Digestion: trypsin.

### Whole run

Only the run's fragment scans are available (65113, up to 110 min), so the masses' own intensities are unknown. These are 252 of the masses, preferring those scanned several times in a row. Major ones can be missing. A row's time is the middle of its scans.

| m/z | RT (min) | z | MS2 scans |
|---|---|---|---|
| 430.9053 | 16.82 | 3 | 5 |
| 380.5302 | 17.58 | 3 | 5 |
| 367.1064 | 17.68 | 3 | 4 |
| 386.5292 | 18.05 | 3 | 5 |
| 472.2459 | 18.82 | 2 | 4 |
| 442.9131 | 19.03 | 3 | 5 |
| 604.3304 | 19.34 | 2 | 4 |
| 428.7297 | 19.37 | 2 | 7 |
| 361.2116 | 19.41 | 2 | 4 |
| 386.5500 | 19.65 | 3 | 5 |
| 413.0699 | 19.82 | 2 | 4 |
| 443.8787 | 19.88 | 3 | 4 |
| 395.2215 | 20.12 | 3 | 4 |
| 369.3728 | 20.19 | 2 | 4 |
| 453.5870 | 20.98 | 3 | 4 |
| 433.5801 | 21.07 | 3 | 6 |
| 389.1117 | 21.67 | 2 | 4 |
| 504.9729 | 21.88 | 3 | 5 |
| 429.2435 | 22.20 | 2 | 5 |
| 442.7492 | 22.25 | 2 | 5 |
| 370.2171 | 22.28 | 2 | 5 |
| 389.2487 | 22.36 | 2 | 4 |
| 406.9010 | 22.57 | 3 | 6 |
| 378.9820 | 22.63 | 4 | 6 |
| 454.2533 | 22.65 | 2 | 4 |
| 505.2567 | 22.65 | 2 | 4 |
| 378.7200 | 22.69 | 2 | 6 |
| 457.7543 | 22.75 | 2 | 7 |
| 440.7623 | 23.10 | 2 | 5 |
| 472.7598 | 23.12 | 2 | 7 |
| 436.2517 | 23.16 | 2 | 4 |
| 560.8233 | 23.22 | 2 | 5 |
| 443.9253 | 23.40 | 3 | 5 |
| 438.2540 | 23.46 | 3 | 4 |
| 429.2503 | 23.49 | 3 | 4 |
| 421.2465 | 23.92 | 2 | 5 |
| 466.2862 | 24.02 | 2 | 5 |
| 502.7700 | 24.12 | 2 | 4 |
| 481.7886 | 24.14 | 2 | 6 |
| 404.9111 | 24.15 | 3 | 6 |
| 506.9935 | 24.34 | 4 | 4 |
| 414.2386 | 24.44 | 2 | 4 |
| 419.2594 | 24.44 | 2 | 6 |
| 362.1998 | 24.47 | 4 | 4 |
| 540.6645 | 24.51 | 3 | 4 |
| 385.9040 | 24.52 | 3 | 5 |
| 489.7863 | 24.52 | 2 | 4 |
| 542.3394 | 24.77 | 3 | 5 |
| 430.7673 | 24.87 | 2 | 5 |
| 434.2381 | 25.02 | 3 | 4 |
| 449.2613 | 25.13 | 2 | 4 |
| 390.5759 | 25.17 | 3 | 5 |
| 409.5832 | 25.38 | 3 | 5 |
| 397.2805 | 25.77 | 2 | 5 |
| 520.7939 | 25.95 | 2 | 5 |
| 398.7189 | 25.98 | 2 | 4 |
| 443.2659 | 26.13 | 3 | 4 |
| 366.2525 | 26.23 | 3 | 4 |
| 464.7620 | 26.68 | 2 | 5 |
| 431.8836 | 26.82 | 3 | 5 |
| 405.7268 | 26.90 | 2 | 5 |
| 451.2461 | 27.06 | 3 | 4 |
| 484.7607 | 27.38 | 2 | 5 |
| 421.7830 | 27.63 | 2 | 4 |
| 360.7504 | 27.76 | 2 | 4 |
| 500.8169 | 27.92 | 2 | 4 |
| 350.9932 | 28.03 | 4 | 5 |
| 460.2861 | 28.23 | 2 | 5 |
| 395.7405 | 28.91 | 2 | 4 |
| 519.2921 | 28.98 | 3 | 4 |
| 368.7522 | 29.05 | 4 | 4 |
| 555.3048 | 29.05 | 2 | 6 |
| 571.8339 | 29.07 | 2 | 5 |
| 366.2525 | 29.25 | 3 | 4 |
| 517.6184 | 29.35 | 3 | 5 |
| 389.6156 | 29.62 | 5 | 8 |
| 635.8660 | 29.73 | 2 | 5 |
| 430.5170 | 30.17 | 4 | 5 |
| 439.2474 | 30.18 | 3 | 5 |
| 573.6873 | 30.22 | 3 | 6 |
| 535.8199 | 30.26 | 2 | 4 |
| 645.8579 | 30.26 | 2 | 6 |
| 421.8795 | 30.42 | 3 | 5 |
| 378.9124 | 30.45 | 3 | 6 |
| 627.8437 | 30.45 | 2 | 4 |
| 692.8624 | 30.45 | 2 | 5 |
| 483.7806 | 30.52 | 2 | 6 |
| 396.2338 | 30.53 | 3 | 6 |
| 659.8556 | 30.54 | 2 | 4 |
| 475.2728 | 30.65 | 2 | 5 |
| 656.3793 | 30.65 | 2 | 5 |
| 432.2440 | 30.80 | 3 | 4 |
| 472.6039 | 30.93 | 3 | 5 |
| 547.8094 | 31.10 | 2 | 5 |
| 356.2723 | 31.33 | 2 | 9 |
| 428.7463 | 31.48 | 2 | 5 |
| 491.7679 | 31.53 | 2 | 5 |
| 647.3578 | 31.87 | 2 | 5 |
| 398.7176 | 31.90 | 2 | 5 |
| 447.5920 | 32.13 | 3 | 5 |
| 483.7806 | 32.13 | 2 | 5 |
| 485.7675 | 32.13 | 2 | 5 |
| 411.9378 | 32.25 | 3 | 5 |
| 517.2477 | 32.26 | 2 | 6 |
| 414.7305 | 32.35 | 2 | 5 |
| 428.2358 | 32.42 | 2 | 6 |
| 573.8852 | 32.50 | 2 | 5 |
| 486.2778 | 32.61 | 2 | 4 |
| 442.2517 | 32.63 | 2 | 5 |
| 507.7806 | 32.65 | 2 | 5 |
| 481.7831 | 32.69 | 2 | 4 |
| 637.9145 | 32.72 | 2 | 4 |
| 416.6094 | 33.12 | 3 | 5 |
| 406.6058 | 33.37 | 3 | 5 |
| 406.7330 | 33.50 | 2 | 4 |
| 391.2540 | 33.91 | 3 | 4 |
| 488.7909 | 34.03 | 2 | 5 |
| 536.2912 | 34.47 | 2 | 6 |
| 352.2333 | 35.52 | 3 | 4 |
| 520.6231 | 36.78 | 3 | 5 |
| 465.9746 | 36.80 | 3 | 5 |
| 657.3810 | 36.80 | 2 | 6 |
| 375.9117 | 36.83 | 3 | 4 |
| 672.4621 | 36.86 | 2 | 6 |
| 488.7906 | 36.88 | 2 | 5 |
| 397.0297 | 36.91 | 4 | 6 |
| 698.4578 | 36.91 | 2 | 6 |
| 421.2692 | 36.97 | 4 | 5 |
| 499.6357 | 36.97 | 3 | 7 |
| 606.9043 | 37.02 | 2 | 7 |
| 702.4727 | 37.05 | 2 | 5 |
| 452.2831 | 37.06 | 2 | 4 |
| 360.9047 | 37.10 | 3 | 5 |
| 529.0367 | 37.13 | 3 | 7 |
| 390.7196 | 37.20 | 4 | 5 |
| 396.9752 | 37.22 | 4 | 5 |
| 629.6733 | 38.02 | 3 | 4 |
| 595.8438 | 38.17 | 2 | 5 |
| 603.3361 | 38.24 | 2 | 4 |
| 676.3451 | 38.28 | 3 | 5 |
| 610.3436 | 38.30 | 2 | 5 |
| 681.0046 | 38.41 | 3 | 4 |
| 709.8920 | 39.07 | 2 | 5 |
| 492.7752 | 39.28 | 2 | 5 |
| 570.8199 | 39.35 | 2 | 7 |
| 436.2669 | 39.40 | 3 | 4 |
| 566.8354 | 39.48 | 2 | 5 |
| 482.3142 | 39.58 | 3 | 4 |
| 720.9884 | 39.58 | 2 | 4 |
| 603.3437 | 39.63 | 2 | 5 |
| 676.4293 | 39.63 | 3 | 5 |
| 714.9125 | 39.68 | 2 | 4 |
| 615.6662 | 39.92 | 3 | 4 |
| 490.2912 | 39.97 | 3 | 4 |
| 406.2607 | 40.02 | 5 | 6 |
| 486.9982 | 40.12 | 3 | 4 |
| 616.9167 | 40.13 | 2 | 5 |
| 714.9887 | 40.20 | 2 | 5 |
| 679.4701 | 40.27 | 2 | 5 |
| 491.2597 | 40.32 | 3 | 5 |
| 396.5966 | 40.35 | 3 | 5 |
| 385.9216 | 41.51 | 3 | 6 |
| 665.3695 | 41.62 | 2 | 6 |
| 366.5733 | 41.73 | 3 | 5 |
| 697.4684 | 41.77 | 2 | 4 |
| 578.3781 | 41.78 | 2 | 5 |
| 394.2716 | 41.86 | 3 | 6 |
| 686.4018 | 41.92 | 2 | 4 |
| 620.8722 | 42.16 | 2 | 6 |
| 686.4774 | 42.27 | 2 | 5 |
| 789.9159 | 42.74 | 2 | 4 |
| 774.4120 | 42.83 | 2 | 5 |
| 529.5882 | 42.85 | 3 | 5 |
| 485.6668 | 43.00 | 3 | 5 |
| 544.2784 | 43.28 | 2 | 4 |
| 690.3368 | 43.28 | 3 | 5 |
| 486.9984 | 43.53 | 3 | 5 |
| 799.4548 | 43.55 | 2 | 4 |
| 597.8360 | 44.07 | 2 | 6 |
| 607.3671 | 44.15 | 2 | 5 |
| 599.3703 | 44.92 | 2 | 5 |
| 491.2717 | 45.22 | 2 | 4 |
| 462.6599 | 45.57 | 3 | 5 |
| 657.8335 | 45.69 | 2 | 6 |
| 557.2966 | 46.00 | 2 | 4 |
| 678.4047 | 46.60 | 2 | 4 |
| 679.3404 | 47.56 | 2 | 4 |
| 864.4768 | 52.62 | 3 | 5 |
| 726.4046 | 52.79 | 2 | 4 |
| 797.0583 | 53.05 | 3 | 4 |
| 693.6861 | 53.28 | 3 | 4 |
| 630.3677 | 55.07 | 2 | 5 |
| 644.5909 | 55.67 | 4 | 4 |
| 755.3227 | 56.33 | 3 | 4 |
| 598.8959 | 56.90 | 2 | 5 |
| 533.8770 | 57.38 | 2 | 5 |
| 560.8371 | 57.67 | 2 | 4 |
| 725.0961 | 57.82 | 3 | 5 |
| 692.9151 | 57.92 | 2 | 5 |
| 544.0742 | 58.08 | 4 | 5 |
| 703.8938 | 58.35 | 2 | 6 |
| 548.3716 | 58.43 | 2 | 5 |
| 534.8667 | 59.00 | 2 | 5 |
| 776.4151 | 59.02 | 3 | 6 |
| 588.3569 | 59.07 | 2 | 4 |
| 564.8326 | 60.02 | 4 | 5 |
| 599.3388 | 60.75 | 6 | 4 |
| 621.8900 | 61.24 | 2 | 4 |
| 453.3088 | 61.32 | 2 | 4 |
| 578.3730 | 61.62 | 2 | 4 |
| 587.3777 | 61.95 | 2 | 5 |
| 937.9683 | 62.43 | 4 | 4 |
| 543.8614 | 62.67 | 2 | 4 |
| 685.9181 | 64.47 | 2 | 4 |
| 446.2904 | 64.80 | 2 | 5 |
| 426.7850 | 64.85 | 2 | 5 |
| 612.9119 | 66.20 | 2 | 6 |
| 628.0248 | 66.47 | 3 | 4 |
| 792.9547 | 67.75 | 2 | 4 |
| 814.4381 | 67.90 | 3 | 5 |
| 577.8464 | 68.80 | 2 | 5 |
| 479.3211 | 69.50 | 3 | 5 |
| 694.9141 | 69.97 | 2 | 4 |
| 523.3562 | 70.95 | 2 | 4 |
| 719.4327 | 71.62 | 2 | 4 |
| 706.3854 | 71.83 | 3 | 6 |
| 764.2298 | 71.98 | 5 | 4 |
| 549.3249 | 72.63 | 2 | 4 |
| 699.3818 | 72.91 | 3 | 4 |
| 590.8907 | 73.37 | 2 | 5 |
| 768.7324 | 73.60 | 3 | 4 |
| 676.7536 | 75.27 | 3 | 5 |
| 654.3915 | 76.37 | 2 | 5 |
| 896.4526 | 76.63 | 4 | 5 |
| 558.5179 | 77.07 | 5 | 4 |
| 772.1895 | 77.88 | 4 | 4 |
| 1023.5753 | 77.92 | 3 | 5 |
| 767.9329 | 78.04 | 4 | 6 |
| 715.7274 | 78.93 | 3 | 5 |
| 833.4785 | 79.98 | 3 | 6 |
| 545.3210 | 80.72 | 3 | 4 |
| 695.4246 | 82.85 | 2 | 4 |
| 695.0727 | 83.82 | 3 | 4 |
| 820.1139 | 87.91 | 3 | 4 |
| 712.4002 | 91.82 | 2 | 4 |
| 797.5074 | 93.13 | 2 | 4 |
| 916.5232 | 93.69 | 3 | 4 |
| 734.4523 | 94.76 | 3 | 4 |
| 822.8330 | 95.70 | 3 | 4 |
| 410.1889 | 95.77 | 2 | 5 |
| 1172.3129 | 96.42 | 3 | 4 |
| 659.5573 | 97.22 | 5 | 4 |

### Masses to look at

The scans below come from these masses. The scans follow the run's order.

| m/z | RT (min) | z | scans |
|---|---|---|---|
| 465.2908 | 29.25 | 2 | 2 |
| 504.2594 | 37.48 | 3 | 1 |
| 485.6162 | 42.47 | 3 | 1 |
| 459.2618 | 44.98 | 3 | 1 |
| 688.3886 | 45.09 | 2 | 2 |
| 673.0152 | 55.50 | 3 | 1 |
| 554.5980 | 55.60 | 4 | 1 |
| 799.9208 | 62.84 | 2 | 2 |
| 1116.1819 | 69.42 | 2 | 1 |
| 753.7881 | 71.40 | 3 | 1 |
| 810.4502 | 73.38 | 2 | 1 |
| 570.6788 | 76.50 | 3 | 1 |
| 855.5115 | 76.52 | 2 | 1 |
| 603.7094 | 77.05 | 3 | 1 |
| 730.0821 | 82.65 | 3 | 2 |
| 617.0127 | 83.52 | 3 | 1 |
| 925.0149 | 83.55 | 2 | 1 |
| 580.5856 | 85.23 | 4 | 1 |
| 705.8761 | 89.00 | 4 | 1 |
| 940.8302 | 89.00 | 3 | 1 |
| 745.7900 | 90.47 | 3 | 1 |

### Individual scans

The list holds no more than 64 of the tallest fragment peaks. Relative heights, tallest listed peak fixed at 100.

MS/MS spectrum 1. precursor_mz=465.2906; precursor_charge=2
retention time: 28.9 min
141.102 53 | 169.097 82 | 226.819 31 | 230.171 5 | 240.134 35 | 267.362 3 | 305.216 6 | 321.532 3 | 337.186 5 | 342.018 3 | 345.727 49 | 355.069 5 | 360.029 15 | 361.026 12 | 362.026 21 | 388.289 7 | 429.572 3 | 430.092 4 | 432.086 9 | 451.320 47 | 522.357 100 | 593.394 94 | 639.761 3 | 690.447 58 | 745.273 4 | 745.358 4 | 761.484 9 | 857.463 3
Annotated peaks: 451.32 [y1 +K(tmtpro)] | 522.36 [y2 +A] | 593.39 [y3 +A] | 690.45 [y4 +P] | 345.73 [y4^2] | 761.48 [y5 +A] | 169.10 [b2 +AP] | 240.13 [b3 +A] | 337.19 [b4 +P] | 141.10 [a2] | 305.22 [cleaved tag]
Proposed sequence: APAPAAK(tmtpro)
Certainty: high, 98%

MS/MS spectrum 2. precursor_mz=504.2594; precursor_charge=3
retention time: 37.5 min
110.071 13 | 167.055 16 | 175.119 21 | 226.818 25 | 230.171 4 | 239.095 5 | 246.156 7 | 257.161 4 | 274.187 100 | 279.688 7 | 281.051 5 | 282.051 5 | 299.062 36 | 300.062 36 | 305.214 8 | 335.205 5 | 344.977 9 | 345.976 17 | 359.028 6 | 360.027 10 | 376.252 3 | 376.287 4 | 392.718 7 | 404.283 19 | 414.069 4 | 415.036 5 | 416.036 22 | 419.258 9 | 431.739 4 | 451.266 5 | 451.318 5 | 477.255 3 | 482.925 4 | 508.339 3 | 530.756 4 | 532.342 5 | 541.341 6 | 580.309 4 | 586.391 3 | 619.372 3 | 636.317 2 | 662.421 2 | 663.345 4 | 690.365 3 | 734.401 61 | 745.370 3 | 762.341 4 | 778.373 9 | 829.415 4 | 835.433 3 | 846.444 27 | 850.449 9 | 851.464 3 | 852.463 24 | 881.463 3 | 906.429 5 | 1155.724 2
Annotated peaks: 175.12 [y1 +R] | 451.27 [y3 +LY] | 580.31 [y4 +E] | 404.28 [b1 +(tmtpro)-V] | 541.34 [b2 +H] | 335.21 [b3^2 +Q] | 392.72 [b4^2 +D] | 530.76 [b6^2 +M(ox)E] | 663.35 [y5-CH4SO] | 778.37 [y6-CH4SO] | 906.43 [y7-CH4SO] | 376.29 [a1] | 482.93 [precursor-CH4SO^3] | 110.07 [immonium H] | 305.21 [cleaved tag]
Proposed sequence: (tmtpro)-VHQDM(ox)ELYR
Certainty: fairly high, 90%

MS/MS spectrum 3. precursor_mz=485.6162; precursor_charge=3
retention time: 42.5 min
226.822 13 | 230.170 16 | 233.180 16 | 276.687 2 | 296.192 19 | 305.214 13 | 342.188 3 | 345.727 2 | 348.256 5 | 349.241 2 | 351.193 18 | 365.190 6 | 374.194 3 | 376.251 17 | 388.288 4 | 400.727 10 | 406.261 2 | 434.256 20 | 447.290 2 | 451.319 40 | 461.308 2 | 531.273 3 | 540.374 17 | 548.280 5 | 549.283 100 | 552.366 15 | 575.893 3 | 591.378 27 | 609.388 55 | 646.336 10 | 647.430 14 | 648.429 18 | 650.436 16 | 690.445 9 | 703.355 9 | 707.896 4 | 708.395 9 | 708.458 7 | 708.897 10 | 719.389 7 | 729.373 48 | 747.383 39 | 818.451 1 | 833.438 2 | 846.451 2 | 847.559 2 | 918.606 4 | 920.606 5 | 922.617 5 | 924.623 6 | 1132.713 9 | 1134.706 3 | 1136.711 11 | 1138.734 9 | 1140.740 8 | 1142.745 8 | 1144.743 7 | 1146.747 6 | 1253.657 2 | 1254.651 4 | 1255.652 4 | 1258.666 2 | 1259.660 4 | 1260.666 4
Annotated peaks: 451.32 [y1 +K(tmtpro)] | 552.37 [y2 +T] | 276.69 [y2^2] | 609.39 [y3 +G] | 708.46 [y4 +V] | 434.26 [b1 +(tmtpro)-E] | 549.28 [b2 +D] | 646.34 [b3 +P] | 747.38 [b4 +T] | 846.45 [b5 +V] | 591.38 [y3-H2O] | 296.19 [y3-H2O^2] | 690.45 [y4-H2O] | 345.73 [y4-H2O^2] | 531.27 [b2-H2O] | 729.37 [b4-H2O] | 406.26 [a1] | 719.39 [a4] | 818.45 [a5] | 305.21 [cleaved tag]
Proposed sequence: (tmtpro)-EDPTVGTK(tmtpro)
Certainty: high, 99%

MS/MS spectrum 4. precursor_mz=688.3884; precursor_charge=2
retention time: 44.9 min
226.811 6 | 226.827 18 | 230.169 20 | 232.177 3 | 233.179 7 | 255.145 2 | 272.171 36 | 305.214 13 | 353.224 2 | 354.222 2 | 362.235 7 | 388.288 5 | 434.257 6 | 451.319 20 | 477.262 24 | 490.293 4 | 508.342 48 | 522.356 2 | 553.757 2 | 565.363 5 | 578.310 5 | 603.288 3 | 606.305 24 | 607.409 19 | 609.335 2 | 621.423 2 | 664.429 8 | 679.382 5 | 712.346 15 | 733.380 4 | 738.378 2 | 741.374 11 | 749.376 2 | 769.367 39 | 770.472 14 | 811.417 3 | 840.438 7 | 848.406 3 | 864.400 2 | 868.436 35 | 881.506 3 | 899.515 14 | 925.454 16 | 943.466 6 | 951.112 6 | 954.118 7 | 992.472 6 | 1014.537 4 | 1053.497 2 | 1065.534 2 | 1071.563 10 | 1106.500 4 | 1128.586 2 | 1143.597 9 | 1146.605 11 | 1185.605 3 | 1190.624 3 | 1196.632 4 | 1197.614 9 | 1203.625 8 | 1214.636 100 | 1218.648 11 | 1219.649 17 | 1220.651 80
Annotated peaks: 451.32 [y1 +K(tmtpro)] | 508.34 [y2 +G] | 607.41 [y3 +V] | 770.47 [y4 +Y] | 899.52 [y5 +E] | 1014.54 [y6 +D] | 362.24 [b1 +(tmtpro)-G] | 477.26 [b2 +D] | 606.31 [b3 +E] | 769.37 [b4 +Y] | 868.44 [b5 +V] | 925.45 [b6 +G] | 881.51 [y5-H2O] | 578.31 [a3] | 741.37 [a4] | 840.44 [a5] | 679.38 [precursor-H2O^2] | 305.21 [cleaved tag]
Proposed sequence: (tmtpro)-GDEYVGK(tmtpro)
Certainty: high, 99%

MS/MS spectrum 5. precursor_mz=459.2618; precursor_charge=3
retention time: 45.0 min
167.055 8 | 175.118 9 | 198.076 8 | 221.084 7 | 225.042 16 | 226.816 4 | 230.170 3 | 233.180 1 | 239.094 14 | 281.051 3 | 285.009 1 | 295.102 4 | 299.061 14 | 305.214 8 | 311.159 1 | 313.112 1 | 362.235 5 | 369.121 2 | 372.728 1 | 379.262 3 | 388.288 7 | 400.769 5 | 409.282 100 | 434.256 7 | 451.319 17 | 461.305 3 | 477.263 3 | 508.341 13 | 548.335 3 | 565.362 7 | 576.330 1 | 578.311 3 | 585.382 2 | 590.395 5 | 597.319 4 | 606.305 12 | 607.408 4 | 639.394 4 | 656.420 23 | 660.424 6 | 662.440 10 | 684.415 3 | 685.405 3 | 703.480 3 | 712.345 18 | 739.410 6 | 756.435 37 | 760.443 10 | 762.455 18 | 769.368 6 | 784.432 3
The same neutral mass as scan 4, at another charge and at about the same time. The peaks in common include that scan's b1, b2, b3, b4, y1, y2 and y3.
Annotated peaks: 451.32 [y1 +K(tmtpro)] | 508.34 [y2 +G] | 607.41 [y3 +V] | 362.24 [b1 +(tmtpro)-G] | 477.26 [b2 +D] | 606.31 [b3 +E] | 769.37 [b4 +Y] | 578.31 [a3] | 305.21 [cleaved tag]
Proposed sequence: (tmtpro)-GDEYVGK(tmtpro)
Certainty: fairly high, 90%

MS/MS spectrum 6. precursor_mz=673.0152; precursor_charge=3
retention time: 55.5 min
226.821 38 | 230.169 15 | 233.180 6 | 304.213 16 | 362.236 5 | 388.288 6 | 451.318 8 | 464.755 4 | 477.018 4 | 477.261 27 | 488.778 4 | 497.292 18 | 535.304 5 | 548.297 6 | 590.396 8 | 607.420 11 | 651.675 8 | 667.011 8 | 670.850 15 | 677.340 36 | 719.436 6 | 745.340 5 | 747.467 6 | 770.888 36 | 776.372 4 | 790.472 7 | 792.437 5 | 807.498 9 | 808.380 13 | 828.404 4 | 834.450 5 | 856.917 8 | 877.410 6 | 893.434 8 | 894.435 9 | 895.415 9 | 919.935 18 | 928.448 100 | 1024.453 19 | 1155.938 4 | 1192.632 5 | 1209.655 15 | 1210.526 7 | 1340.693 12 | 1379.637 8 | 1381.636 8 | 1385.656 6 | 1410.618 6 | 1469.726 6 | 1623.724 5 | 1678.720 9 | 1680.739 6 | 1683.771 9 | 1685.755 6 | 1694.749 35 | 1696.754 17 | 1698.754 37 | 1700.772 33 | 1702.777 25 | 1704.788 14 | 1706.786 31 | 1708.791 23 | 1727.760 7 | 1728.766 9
Annotated peaks: 607.42 [y2 +K(tmtpro)R] | 304.21 [y2^2] | 807.50 [y4 +AE] | 497.29 [y5^2 +W] | 1209.66 [y7 +SE] | 1340.69 [y8 +M] | 670.85 [y8^2] | 1469.73 [y9 +E] | 770.89 [y10^2 +A] | 828.40 [y11^2 +D] | 362.24 [b1 +(tmtpro)-G] | 477.26 [b2 +D] | 548.30 [b3 +A] | 677.34 [b4 +E] | 808.38 [b5 +M] | 895.42 [b6 +S] | 1024.45 [b7 +E] | 1210.53 [b8 +W] | 1410.62 [b10 +AE] | 590.40 [y2-NH3] | 719.44 [y3-NH3] | 790.47 [y4-NH3] | 488.78 [y5-NH3^2] | 1192.63 [y7-NH3] | 667.01 [precursor-H2O^3]
Proposed sequence: (tmtpro)-GDAEMSEWAEK(tmtpro)R
Certainty: high, 99%

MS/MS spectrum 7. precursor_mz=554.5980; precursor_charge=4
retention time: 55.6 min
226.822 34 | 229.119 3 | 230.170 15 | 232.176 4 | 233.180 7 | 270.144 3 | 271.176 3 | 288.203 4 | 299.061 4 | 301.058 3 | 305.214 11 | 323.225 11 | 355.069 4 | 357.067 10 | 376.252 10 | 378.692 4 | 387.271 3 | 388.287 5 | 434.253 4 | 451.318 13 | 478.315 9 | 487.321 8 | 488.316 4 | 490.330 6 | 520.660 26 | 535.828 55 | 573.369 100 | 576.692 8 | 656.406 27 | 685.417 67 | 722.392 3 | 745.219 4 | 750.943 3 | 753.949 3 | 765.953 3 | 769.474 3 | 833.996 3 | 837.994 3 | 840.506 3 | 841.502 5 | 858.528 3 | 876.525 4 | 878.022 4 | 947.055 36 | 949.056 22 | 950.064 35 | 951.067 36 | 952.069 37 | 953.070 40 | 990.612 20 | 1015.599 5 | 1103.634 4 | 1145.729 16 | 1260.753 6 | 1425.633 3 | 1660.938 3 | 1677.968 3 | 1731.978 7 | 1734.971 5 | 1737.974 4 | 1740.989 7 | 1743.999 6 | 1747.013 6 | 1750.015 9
Annotated peaks: 288.20 [y2 +LR] | 387.27 [y3 +V] | 488.32 [y4 +T] | 656.41 [y6 +PA] | 1145.73 [y8 +GK(tmtpro)] | 573.37 [y8^2] | 1260.75 [y9 +N(deam)] | 376.25 [b1 +(tmtpro)-A] | 478.32 [b3^2 +FK(tmtpro)] | 535.83 [b4^2 +N(deam)] | 520.66 [b6^3 +GK(tmtpro)] | 576.69 [b8^3 +PA] | 271.18 [y2-NH3] | 270.14 [PAT internal] | 305.21 [cleaved tag]
Proposed sequence: (tmtpro)-AFK(tmtpro)N(deam)GK(tmtpro)PATVLR
Certainty: high, 99%

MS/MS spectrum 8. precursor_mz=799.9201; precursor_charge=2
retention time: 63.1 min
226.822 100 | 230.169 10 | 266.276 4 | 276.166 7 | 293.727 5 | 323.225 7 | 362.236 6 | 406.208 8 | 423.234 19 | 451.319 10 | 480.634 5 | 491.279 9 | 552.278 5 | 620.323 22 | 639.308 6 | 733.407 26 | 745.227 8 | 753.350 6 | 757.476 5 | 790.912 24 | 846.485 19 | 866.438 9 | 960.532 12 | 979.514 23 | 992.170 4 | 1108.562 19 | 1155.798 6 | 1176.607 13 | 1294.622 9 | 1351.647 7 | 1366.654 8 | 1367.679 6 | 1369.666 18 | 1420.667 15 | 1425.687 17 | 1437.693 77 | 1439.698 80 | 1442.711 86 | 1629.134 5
Annotated peaks: 276.17 [y2 +TR] | 423.23 [y3 +F] | 552.28 [y4 +E] | 639.31 [y5 +S] | 753.35 [y6 +N] | 866.44 [y7 +L] | 979.51 [y8 +I] | 1108.56 [y9 +E] | 362.24 [b1 +(tmtpro)-G] | 491.28 [b2 +E] | 620.32 [b3 +E] | 733.41 [b4 +I] | 846.49 [b5 +L] | 960.53 [b6 +N] | 1176.61 [b8 +SE] | 406.21 [y3-NH3] | 790.91 [precursor-H2O^2]
Proposed sequence: (tmtpro)-GEEILNSEFTR
Certainty: high, 99%

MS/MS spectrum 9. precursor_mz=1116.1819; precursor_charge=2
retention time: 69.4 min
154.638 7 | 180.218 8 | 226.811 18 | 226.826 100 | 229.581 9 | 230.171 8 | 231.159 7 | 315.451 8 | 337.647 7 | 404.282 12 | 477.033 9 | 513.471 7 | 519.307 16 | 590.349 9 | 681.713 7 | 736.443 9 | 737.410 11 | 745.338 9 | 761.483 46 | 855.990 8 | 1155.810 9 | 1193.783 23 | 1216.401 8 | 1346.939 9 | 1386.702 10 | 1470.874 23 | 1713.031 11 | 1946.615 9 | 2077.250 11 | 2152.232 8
Annotated peaks: 761.48 [y5] | 1193.78 [y6 +K(tmtpro)] | 1713.03 [y11] | 404.28 [b1 +(tmtpro)-V] | 519.31 [b2 +D] | 590.35 [b3 +A] | 737.41 [b4 +F] | 1470.87 [b8]
Proposed sequence: (tmtpro)-VDAFTSIK(tmtpro)PAAAK(tmtpro)
Certainty: high, 99%

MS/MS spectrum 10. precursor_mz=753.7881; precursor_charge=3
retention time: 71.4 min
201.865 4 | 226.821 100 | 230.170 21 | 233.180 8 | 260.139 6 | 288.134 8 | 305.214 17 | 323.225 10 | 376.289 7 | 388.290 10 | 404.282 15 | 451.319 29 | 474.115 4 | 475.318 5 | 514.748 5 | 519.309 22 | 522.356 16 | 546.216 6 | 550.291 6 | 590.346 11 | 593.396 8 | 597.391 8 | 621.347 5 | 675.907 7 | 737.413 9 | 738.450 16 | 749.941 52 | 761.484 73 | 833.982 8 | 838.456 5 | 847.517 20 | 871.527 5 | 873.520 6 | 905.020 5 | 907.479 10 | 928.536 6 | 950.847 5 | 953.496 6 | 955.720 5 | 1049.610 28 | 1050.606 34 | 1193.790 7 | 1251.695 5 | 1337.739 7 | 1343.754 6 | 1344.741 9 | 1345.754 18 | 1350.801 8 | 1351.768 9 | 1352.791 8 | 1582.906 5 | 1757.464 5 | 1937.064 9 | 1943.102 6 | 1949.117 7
Against scan 9, this peptide measures about 27.99 Da heavier. Recurring here: that scan's b1, b2, b3, b4, y5 and y6.
Annotated peaks: 451.32 [y1 +K(tmtpro)] | 522.36 [y2 +A] | 593.40 [y3 +A] | 761.48 [y5 +PA] | 1193.79 [y6 +K(tmtpro)] | 597.39 [y6^2] | 928.54 [y12^2] | 404.28 [b1 +(tmtpro)-V] | 519.31 [b2 +D] | 590.35 [b3 +A] | 737.41 [b4 +F] | 838.46 [b5 +T] | 953.50 [b6 +S(fo)] | 749.94 [b8^2 +IK(tmtpro)] | 833.98 [b10^2 +PA] | 905.02 [b12^2 +AA] | 376.29 [a1] | 305.21 [cleaved tag]
Proposed sequence: (tmtpro)-VDAFTS(fo)IK(tmtpro)PAAAK(tmtpro)
Certainty: medium, 80%
Alternatives: (tmtpro)-VDAFT(fo)SIK(tmtpro)PAAAK(tmtpro) (very low, 5%)

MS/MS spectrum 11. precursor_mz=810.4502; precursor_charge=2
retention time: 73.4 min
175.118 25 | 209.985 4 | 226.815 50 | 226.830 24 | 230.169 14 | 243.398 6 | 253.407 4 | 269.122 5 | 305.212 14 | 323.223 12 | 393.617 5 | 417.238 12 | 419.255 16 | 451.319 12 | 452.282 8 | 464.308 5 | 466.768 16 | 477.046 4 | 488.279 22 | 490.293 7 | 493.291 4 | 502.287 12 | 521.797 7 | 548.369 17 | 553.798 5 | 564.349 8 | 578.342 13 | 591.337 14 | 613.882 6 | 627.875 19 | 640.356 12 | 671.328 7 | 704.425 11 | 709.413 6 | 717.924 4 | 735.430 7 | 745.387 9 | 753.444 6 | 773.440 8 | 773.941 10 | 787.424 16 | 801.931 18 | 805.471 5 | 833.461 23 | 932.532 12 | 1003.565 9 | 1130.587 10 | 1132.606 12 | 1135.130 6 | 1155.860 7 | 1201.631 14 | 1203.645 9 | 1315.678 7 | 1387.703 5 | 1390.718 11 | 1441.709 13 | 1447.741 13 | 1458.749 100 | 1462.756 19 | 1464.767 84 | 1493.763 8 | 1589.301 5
Annotated peaks: 175.12 [y1 +R] | 417.24 [y3 +LE] | 488.28 [y4 +A] | 787.42 [y7 +VAE] | 1130.59 [y10 +TLE] | 1201.63 [y11 +A] | 419.26 [b1 +(tmtpro)-N] | 490.29 [b2 +A] | 591.34 [b3 +T] | 704.43 [b4 +L] | 833.46 [b5 +E] | 932.53 [b6 +V] | 1003.57 [b7 +A] | 1132.61 [b8 +E] | 1203.65 [b9 +A] | 671.33 [y6-NH3] | 805.47 [a5] | 801.93 [precursor-NH3^2] | 305.21 [cleaved tag]
Proposed sequence: (tmtpro)-NATLEVAEALER
Certainty: high, 99%

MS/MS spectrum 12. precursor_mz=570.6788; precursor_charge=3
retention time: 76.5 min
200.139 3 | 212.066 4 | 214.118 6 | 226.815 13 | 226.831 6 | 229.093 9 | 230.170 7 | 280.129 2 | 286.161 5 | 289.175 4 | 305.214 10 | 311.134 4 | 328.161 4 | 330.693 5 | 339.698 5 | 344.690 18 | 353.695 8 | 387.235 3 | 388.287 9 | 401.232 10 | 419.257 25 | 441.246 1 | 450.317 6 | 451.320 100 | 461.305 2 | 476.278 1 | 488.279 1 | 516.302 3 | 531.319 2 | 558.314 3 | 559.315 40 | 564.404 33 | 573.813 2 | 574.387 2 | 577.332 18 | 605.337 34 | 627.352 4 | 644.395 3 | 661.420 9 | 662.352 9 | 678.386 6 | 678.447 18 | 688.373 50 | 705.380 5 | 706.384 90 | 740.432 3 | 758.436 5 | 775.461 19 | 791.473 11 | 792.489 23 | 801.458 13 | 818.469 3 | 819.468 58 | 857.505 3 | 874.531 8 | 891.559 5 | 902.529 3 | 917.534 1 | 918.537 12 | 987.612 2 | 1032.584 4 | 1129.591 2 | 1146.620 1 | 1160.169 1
Annotated peaks: 451.32 [y1 +K(tmtpro)] | 564.40 [y2 +L] | 678.45 [y3 +N] | 792.49 [y4 +N] | 891.56 [y5 +V] | 419.26 [b1 +(tmtpro)-N] | 605.34 [b2 +W] | 706.38 [b3 +T] | 819.47 [b4 +I] | 918.54 [b5 +V] | 1032.58 [b6 +N] | 1146.62 [b7 +N] | 661.42 [y3-NH3] | 775.46 [y4-NH3] | 874.53 [y5-NH3] | 987.61 [y6-NH3] | 688.37 [b3-H2O] | 801.46 [b4-H2O] | 1129.59 [b7-NH3] | 678.39 [a3] | 791.47 [a4] | 214.12 [VN internal] | 229.09 [NN internal] | 328.16 [VNN internal] | 441.25 [IVNN internal] | 305.21 [cleaved tag]
Proposed sequence: (tmtpro)-NWTIVNNLK(tmtpro)
Certainty: high, 99%

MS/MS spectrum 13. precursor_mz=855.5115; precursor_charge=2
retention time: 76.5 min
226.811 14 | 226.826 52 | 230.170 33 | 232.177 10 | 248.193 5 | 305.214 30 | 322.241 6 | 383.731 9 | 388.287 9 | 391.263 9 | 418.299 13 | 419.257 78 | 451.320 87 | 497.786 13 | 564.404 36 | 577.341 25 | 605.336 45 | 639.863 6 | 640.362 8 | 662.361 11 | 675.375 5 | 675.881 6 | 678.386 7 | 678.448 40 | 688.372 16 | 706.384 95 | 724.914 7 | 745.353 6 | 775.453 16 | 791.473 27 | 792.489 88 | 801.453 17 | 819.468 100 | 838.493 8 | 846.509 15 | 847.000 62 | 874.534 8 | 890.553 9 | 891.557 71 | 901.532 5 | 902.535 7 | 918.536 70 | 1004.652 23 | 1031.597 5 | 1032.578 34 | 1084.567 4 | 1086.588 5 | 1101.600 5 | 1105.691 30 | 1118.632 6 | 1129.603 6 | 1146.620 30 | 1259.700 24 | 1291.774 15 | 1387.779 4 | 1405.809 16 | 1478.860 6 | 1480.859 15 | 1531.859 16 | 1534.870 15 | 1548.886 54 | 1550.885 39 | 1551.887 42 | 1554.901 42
The same neutral mass as scan 12, in a different charge state and at about the same time. Recurring here: that scan's b5, b6, b7, y1, y2, y3, y4 and y5.
Annotated peaks: 451.32 [y1 +K(tmtpro)] | 564.40 [y2 +L] | 678.45 [y3 +N] | 792.49 [y4 +N] | 891.56 [y5 +V] | 1105.69 [y7 +TI] | 1291.77 [y8 +W] | 419.26 [b1 +(tmtpro)-N] | 605.34 [b2 +W] | 706.38 [b3 +T] | 819.47 [b4 +I] | 918.54 [b5 +V] | 1032.58 [b6 +N] | 1146.62 [b7 +N] | 1259.70 [b8 +L] | 874.53 [y5-NH3] | 688.37 [b3-H2O] | 801.45 [b4-H2O] | 1129.60 [b7-NH3] | 391.26 [a1] | 577.34 [a2] | 678.39 [a3] | 791.47 [a4] | 1118.63 [a7] | 846.51 [precursor-H2O^2] | 847.00 [precursor-NH3^2] | 305.21 [cleaved tag]
Proposed sequence: (tmtpro)-NWTIVNNLK(tmtpro)
Certainty: high, 99%

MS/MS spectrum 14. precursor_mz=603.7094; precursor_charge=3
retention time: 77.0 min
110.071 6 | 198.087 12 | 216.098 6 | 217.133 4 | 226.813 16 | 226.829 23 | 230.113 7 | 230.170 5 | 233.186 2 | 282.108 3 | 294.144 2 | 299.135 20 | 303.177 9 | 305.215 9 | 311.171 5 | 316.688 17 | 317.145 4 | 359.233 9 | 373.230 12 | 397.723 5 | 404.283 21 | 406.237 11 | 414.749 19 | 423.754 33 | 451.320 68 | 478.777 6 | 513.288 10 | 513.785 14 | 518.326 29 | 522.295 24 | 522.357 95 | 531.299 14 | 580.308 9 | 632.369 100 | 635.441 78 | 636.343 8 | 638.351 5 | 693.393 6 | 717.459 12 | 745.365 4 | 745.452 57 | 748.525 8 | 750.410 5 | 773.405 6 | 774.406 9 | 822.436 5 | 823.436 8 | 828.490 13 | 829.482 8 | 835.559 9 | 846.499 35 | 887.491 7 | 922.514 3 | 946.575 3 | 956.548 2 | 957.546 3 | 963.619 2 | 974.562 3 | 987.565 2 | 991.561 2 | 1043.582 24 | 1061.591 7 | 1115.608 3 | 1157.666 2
Annotated peaks: 451.32 [y1 +K(tmtpro)] | 522.36 [y2 +A] | 635.44 [y3 +L] | 748.53 [y4 +I] | 835.56 [y5 +S] | 963.62 [y6 +Q] | 404.28 [b1 +(tmtpro)-V] | 518.33 [b2 +N] | 632.37 [b3 +N] | 745.45 [b4 +L] | 846.50 [b5 +T] | 974.56 [b6 +Q] | 1061.59 [b7 +S] | 828.49 [b5-H2O] | 829.48 [b5-NH3] | 956.55 [b6-H2O] | 1043.58 [b7-H2O] | 717.46 [a4] | 198.09 [QS-H2O internal] | 216.10 [QS internal] | 230.11 [TQ internal] | 299.14 [TQS-H2O internal] | 317.15 [TQS internal] | 305.22 [cleaved tag]
Proposed sequence: (tmtpro)-VNNLTQSILAK(tmtpro)
Certainty: high, 99%
Likely co-fragmented peptide: (tmtpro)-GSMIEVLHSNFIR, charge 3, m/z 603.00; its peaks: 580.31 [b3] | 636.34 [y5] | 693.39 [b4] | 773.41 [y6] | 822.44 [b5]

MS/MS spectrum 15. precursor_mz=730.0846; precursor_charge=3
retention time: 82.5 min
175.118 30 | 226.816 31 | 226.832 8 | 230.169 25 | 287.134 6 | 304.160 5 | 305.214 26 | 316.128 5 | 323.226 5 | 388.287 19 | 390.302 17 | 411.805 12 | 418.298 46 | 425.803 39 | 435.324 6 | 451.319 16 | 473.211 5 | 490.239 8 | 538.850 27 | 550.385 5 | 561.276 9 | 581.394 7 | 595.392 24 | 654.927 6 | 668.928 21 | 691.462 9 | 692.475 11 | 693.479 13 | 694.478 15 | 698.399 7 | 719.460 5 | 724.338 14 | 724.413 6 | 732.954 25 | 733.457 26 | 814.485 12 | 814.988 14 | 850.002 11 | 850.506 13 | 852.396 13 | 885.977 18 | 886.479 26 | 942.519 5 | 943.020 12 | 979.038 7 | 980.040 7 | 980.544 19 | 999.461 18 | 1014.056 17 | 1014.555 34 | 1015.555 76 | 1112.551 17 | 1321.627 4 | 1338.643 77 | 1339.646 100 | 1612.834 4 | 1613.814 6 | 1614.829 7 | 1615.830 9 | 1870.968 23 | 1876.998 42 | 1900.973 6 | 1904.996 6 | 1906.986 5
Annotated peaks: 175.12 [y1 +R] | 304.16 [y2 +E] | 490.24 [y3 +W] | 561.28 [y4 +A] | 724.34 [y5 +Y] | 852.40 [y6 +Q] | 999.46 [y7 +F] | 1112.55 [y8 +I] | 1338.64 [y10 +PE] | 885.98 [y11^2 +K(tmtpro)] | 418.30 [b1 +(tmtpro)-L] | 425.80 [b2^2 +K(tmtpro)] | 538.85 [b4^2 +PE] | 595.39 [b5^2 +I] | 668.93 [b6^2 +F] | 732.95 [b7^2 +Q] | 814.49 [b8^2 +Y] | 850.00 [b9^2 +A] | 287.13 [y2-NH3] | 473.21 [y3-NH3] | 1321.63 [y10-NH3] | 390.30 [a1] | 724.41 [precursor-NH3^3] | 305.21 [cleaved tag] | 733.46 [b7^2 iso1] | 814.99 [b8^2 iso1] | 850.51 [b9^2 iso1] | 886.48 [y11^2 iso1] | 1339.65 [y10 iso1]
Proposed sequence: (tmtpro)-LK(tmtpro)PEIFQYAWER
Certainty: low, 60%
Alternatives: (tmtpro)-LK(tmtpro)PELFQYAWER (very low, 35%)

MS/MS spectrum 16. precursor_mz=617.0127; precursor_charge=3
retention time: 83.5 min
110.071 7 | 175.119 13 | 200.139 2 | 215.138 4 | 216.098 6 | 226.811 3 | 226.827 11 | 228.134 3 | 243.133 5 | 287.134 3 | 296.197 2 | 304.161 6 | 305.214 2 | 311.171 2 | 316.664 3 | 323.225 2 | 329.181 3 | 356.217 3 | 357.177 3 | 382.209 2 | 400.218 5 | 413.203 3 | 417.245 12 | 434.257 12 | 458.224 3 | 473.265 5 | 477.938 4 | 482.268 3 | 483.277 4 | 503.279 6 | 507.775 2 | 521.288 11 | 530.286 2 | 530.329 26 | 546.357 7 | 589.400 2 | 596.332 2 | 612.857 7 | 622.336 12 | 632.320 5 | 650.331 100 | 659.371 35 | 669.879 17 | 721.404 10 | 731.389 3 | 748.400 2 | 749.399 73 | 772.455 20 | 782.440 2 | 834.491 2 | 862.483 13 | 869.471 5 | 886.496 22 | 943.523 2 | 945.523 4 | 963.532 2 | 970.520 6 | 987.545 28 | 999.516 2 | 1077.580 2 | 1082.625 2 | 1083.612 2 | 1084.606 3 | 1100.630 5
Annotated peaks: 175.12 [y1 +R] | 304.16 [y2 +E] | 417.25 [y3 +L] | 530.33 [y4 +I] | 659.37 [y5 +E] | 772.46 [y6 +L] | 886.50 [y7 +N] | 987.55 [y8 +T] | 1100.63 [y9 +L] | 434.26 [b1 +(tmtpro)-E] | 521.29 [b2 +S] | 650.33 [b3 +E] | 749.40 [b4 +V] | 862.48 [b5 +L] | 963.53 [b6 +T] | 1077.58 [b7 +N] | 287.13 [y2-NH3] | 400.22 [y3-NH3] | 869.47 [y7-NH3] | 970.52 [y8-NH3] | 1082.63 [y9-H2O] | 1083.61 [y9-NH3] | 503.28 [b2-H2O] | 632.32 [b3-H2O] | 731.39 [b4-H2O] | 945.52 [b6-H2O] | 622.34 [a3] | 721.40 [a4] | 834.49 [a5] | 200.14 [NL-CO internal] | 215.14 [LT internal] | 216.10 [TN internal] | 228.13 [NL internal] | 243.13 [LE internal] | 311.17 [LTN-H2O internal] | 329.18 [LTN internal] | 356.22 [LEI internal] | 357.18 [NLE internal] | 458.22 [TNLE internal] | 305.21 [cleaved tag]
Proposed sequence: (tmtpro)-ESEVLTNLEILER
Certainty: high, 99%

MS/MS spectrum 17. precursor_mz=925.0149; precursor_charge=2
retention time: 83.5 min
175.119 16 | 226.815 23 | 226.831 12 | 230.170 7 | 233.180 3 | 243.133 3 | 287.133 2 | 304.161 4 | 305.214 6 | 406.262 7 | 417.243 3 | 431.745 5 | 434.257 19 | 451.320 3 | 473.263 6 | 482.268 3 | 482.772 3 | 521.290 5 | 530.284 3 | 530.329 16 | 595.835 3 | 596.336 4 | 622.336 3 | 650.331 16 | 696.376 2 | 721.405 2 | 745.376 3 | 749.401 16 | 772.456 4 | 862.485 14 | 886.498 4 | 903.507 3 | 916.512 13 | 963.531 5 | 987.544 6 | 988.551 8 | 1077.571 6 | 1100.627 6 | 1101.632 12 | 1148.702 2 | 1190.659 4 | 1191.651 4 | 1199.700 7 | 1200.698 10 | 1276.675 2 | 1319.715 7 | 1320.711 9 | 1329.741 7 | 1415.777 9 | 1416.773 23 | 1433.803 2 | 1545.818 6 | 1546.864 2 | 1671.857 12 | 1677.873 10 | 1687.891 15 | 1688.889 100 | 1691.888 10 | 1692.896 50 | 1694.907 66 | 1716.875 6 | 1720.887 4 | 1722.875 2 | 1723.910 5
The same neutral mass as scan 16, in a different charge state and at about the same time. Shared peaks include that scan's y1, y2, y3, y4, y6, y7, y8 and y9.
Annotated peaks: 175.12 [y1 +R] | 304.16 [y2 +E] | 417.24 [y3 +L] | 530.33 [y4 +I] | 772.46 [y6 +LE] | 886.50 [y7 +N] | 987.54 [y8 +T] | 1100.63 [y9 +L] | 1199.70 [y10 +V] | 1415.78 [y12 +SE] | 434.26 [b1 +(tmtpro)-E] | 521.29 [b2 +S] | 650.33 [b3 +E] | 749.40 [b4 +V] | 862.49 [b5 +L] | 963.53 [b6 +T] | 1077.57 [b7 +N] | 1190.66 [b8 +L] | 287.13 [y2-NH3] | 406.26 [a1] | 622.34 [a3] | 721.41 [a4] | 305.21 [cleaved tag]
Proposed sequence: (tmtpro)-ESEVLTNLEILER
Certainty: high, 99%

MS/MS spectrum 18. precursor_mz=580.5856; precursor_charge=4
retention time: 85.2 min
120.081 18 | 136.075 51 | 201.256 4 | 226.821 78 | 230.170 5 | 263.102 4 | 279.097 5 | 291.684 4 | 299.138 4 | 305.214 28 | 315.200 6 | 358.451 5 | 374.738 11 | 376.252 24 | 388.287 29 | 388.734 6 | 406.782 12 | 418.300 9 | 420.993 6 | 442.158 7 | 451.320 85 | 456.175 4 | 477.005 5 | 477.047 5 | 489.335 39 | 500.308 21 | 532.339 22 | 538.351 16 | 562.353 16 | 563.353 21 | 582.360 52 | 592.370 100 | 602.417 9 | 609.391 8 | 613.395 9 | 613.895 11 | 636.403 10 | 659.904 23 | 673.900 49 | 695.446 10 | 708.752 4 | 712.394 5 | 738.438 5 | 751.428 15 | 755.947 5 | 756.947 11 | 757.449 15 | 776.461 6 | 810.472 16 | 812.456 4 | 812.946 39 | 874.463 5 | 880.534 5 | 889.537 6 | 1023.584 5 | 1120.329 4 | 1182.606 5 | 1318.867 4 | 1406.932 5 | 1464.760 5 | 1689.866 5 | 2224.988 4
Annotated peaks: 451.32 [y1 +K(tmtpro)] | 582.36 [y2 +M] | 291.68 [y2^2] | 695.45 [y3 +L] | 810.47 [y4 +D] | 376.25 [b1 +(tmtpro)-A] | 489.34 [b2 +I] | 636.40 [b3 +F] | 751.43 [b4 +D] | 592.37 [b5^2 +K(tmtpro)] | 673.90 [b6^2 +Y] | 812.95 [b8^2 +YD] | 263.10 [FD internal] | 279.10 [YD internal] | 442.16 [YYD internal] | 874.46 [DK(tmtpro)YY internal] | 120.08 [immonium F] | 136.08 [immonium Y] | 305.21 [cleaved tag]
Proposed sequence: (tmtpro)-AIFDK(tmtpro)YYDLMK(tmtpro)
Certainty: high, 99%

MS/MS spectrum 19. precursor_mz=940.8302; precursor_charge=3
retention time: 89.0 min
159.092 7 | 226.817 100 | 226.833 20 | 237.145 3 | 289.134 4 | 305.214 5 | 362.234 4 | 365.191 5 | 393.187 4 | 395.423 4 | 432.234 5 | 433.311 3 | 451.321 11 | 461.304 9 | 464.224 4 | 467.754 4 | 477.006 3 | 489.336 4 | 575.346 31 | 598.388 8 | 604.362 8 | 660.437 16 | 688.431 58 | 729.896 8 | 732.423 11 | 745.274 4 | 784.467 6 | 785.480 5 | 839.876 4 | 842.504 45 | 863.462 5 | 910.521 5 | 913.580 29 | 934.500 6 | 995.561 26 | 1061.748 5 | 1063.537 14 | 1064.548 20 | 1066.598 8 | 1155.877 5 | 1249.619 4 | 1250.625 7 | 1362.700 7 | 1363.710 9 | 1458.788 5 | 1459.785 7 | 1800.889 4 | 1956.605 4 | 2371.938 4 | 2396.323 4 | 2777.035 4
Annotated peaks: 451.32 [y1 +K(tmtpro)] | 598.39 [y2 +F] | 784.47 [y3 +W] | 995.56 [y5 +PN] | 1066.60 [y6 +A] | 1458.79 [y10] | 729.90 [y10^2] | 489.34 [b2 +(tmtpro)-IA] | 604.36 [b3 +D] | 732.42 [b4 +Q] | 863.46 [b5 +M] | 934.50 [b6 +A] | 1063.54 [b7 +E] | 1249.62 [b8 +W] | 1362.70 [b9 +L] | 433.31 [y1-H2O] | 393.19 [PASH internal] | 464.22 [PASHA internal] | 159.09 [immonium W] | 305.21 [cleaved tag] | 1363.71 [b9 iso1] | 1459.79 [y10 iso1]
Proposed sequence: (tmtpro)-IADQMAEWLPASHAPNWFK(tmtpro)
Certainty: high, 99%

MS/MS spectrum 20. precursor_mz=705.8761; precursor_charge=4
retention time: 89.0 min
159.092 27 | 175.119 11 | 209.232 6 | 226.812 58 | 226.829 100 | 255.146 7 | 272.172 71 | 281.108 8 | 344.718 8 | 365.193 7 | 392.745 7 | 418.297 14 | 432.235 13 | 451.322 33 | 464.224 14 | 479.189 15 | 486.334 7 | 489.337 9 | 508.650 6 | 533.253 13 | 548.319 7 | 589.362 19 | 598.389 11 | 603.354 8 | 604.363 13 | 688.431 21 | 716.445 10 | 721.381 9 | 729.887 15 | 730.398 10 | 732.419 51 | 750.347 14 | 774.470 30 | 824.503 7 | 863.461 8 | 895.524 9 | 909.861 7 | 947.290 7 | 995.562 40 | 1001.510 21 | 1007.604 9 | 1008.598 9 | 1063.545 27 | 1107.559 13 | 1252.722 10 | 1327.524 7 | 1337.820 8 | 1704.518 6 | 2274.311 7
Same neutral mass as scan 19, in a different charge state and at about the same time. Shared peaks include scan 19's b3, b4, b5, b7, y1, y2, y5 and y10^2.
Annotated peaks: 451.32 [y1 +K(tmtpro)] | 598.39 [y2 +F] | 995.56 [y5 +PNW] | 729.89 [y10^2] | 418.30 [b1 +(tmtpro)-I] | 489.34 [b2 +A] | 604.36 [b3 +D] | 732.42 [b4 +Q] | 863.46 [b5 +M] | 1063.55 [b7 +AE] | 721.38 [y10-NH3^2] | 464.22 [PASHA internal] | 159.09 [immonium W]
Proposed sequence: (tmtpro)-IADQMAEWLPASHAPNWFK(tmtpro)
Certainty: high, 99%

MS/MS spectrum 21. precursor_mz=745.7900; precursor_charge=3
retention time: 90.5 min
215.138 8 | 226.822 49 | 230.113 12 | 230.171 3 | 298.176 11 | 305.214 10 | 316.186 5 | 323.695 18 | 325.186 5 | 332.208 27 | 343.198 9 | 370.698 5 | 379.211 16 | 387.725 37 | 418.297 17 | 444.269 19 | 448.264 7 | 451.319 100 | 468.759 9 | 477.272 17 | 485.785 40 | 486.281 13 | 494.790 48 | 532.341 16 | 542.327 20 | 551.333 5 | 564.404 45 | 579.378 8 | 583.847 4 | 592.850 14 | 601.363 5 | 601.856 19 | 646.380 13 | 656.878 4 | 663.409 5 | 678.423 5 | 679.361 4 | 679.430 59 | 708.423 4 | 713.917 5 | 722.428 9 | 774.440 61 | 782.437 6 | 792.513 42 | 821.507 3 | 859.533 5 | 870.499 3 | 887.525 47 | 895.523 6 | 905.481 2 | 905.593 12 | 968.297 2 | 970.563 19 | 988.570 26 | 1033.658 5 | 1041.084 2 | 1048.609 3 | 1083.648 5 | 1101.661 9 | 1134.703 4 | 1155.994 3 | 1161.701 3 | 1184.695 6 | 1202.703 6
Annotated peaks: 451.32 [y1 +K(tmtpro)] | 564.40 [y2 +I] | 679.43 [y3 +D] | 792.51 [y4 +L] | 905.59 [y5 +L] | 1033.66 [y6 +Q] | 1134.70 [y7 +T] | 418.30 [b1 +(tmtpro)-L] | 532.34 [b2 +N] | 646.38 [b3 +N] | 774.44 [b4 +Q] | 887.53 [b5 +I] | 988.57 [b6 +T] | 1101.66 [b7 +L] | 1202.70 [b8 +T] | 870.50 [b5-NH3] | 970.56 [b6-H2O] | 1083.65 [b7-H2O] | 1184.70 [b8-H2O] | 859.53 [a5] | 215.14 [IT internal] | 230.11 [TQ internal] | 298.18 [TLT-H2O internal] | 316.19 [TLT internal] | 325.19 [QIT-H2O internal] | 343.20 [QIT internal] | 305.21 [cleaved tag]
Proposed sequence: (tmtpro)-LNNQITLTQLLDIK(tmtpro)
Certainty: high, 99%

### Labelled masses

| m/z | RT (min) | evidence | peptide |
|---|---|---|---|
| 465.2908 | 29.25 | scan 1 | APAPAAK(tmtpro) |
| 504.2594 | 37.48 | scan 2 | (tmtpro)-VHQDM(ox)ELYR |
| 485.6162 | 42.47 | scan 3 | (tmtpro)-EDPTVGTK(tmtpro) |
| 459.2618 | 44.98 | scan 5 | (tmtpro)-GDEYVGK(tmtpro) |
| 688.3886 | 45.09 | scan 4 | (tmtpro)-GDEYVGK(tmtpro) |
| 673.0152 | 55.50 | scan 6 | (tmtpro)-GDAEMSEWAEK(tmtpro)R |
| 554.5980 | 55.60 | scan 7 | (tmtpro)-AFK(tmtpro)N(deam)GK(tmtpro)PATVLR |
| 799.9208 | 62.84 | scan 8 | (tmtpro)-GEEILNSEFTR |
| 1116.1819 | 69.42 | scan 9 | (tmtpro)-VDAFTSIK(tmtpro)PAAAK(tmtpro) |
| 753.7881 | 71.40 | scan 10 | (tmtpro)-VDAFTS(fo)IK(tmtpro)PAAAK(tmtpro) (site uncertain) |
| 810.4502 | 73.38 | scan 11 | (tmtpro)-NATLEVAEALER |
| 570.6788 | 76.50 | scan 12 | (tmtpro)-NWTIVNNLK(tmtpro) |
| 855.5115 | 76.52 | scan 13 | (tmtpro)-NWTIVNNLK(tmtpro) |
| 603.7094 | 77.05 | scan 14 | (tmtpro)-VNNLTQSILAK(tmtpro) |
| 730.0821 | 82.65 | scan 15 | (tmtpro)-LK(tmtpro)PEIFQYAWER (I or L uncertain) |
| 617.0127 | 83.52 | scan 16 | (tmtpro)-ESEVLTNLEILER |
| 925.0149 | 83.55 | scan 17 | (tmtpro)-ESEVLTNLEILER |
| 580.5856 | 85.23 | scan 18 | (tmtpro)-AIFDK(tmtpro)YYDLMK(tmtpro) |
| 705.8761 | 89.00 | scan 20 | (tmtpro)-IADQMAEWLPASHAPNWFK(tmtpro) |
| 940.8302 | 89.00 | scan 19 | (tmtpro)-IADQMAEWLPASHAPNWFK(tmtpro) |
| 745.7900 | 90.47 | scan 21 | (tmtpro)-LNNQITLTQLLDIK(tmtpro) |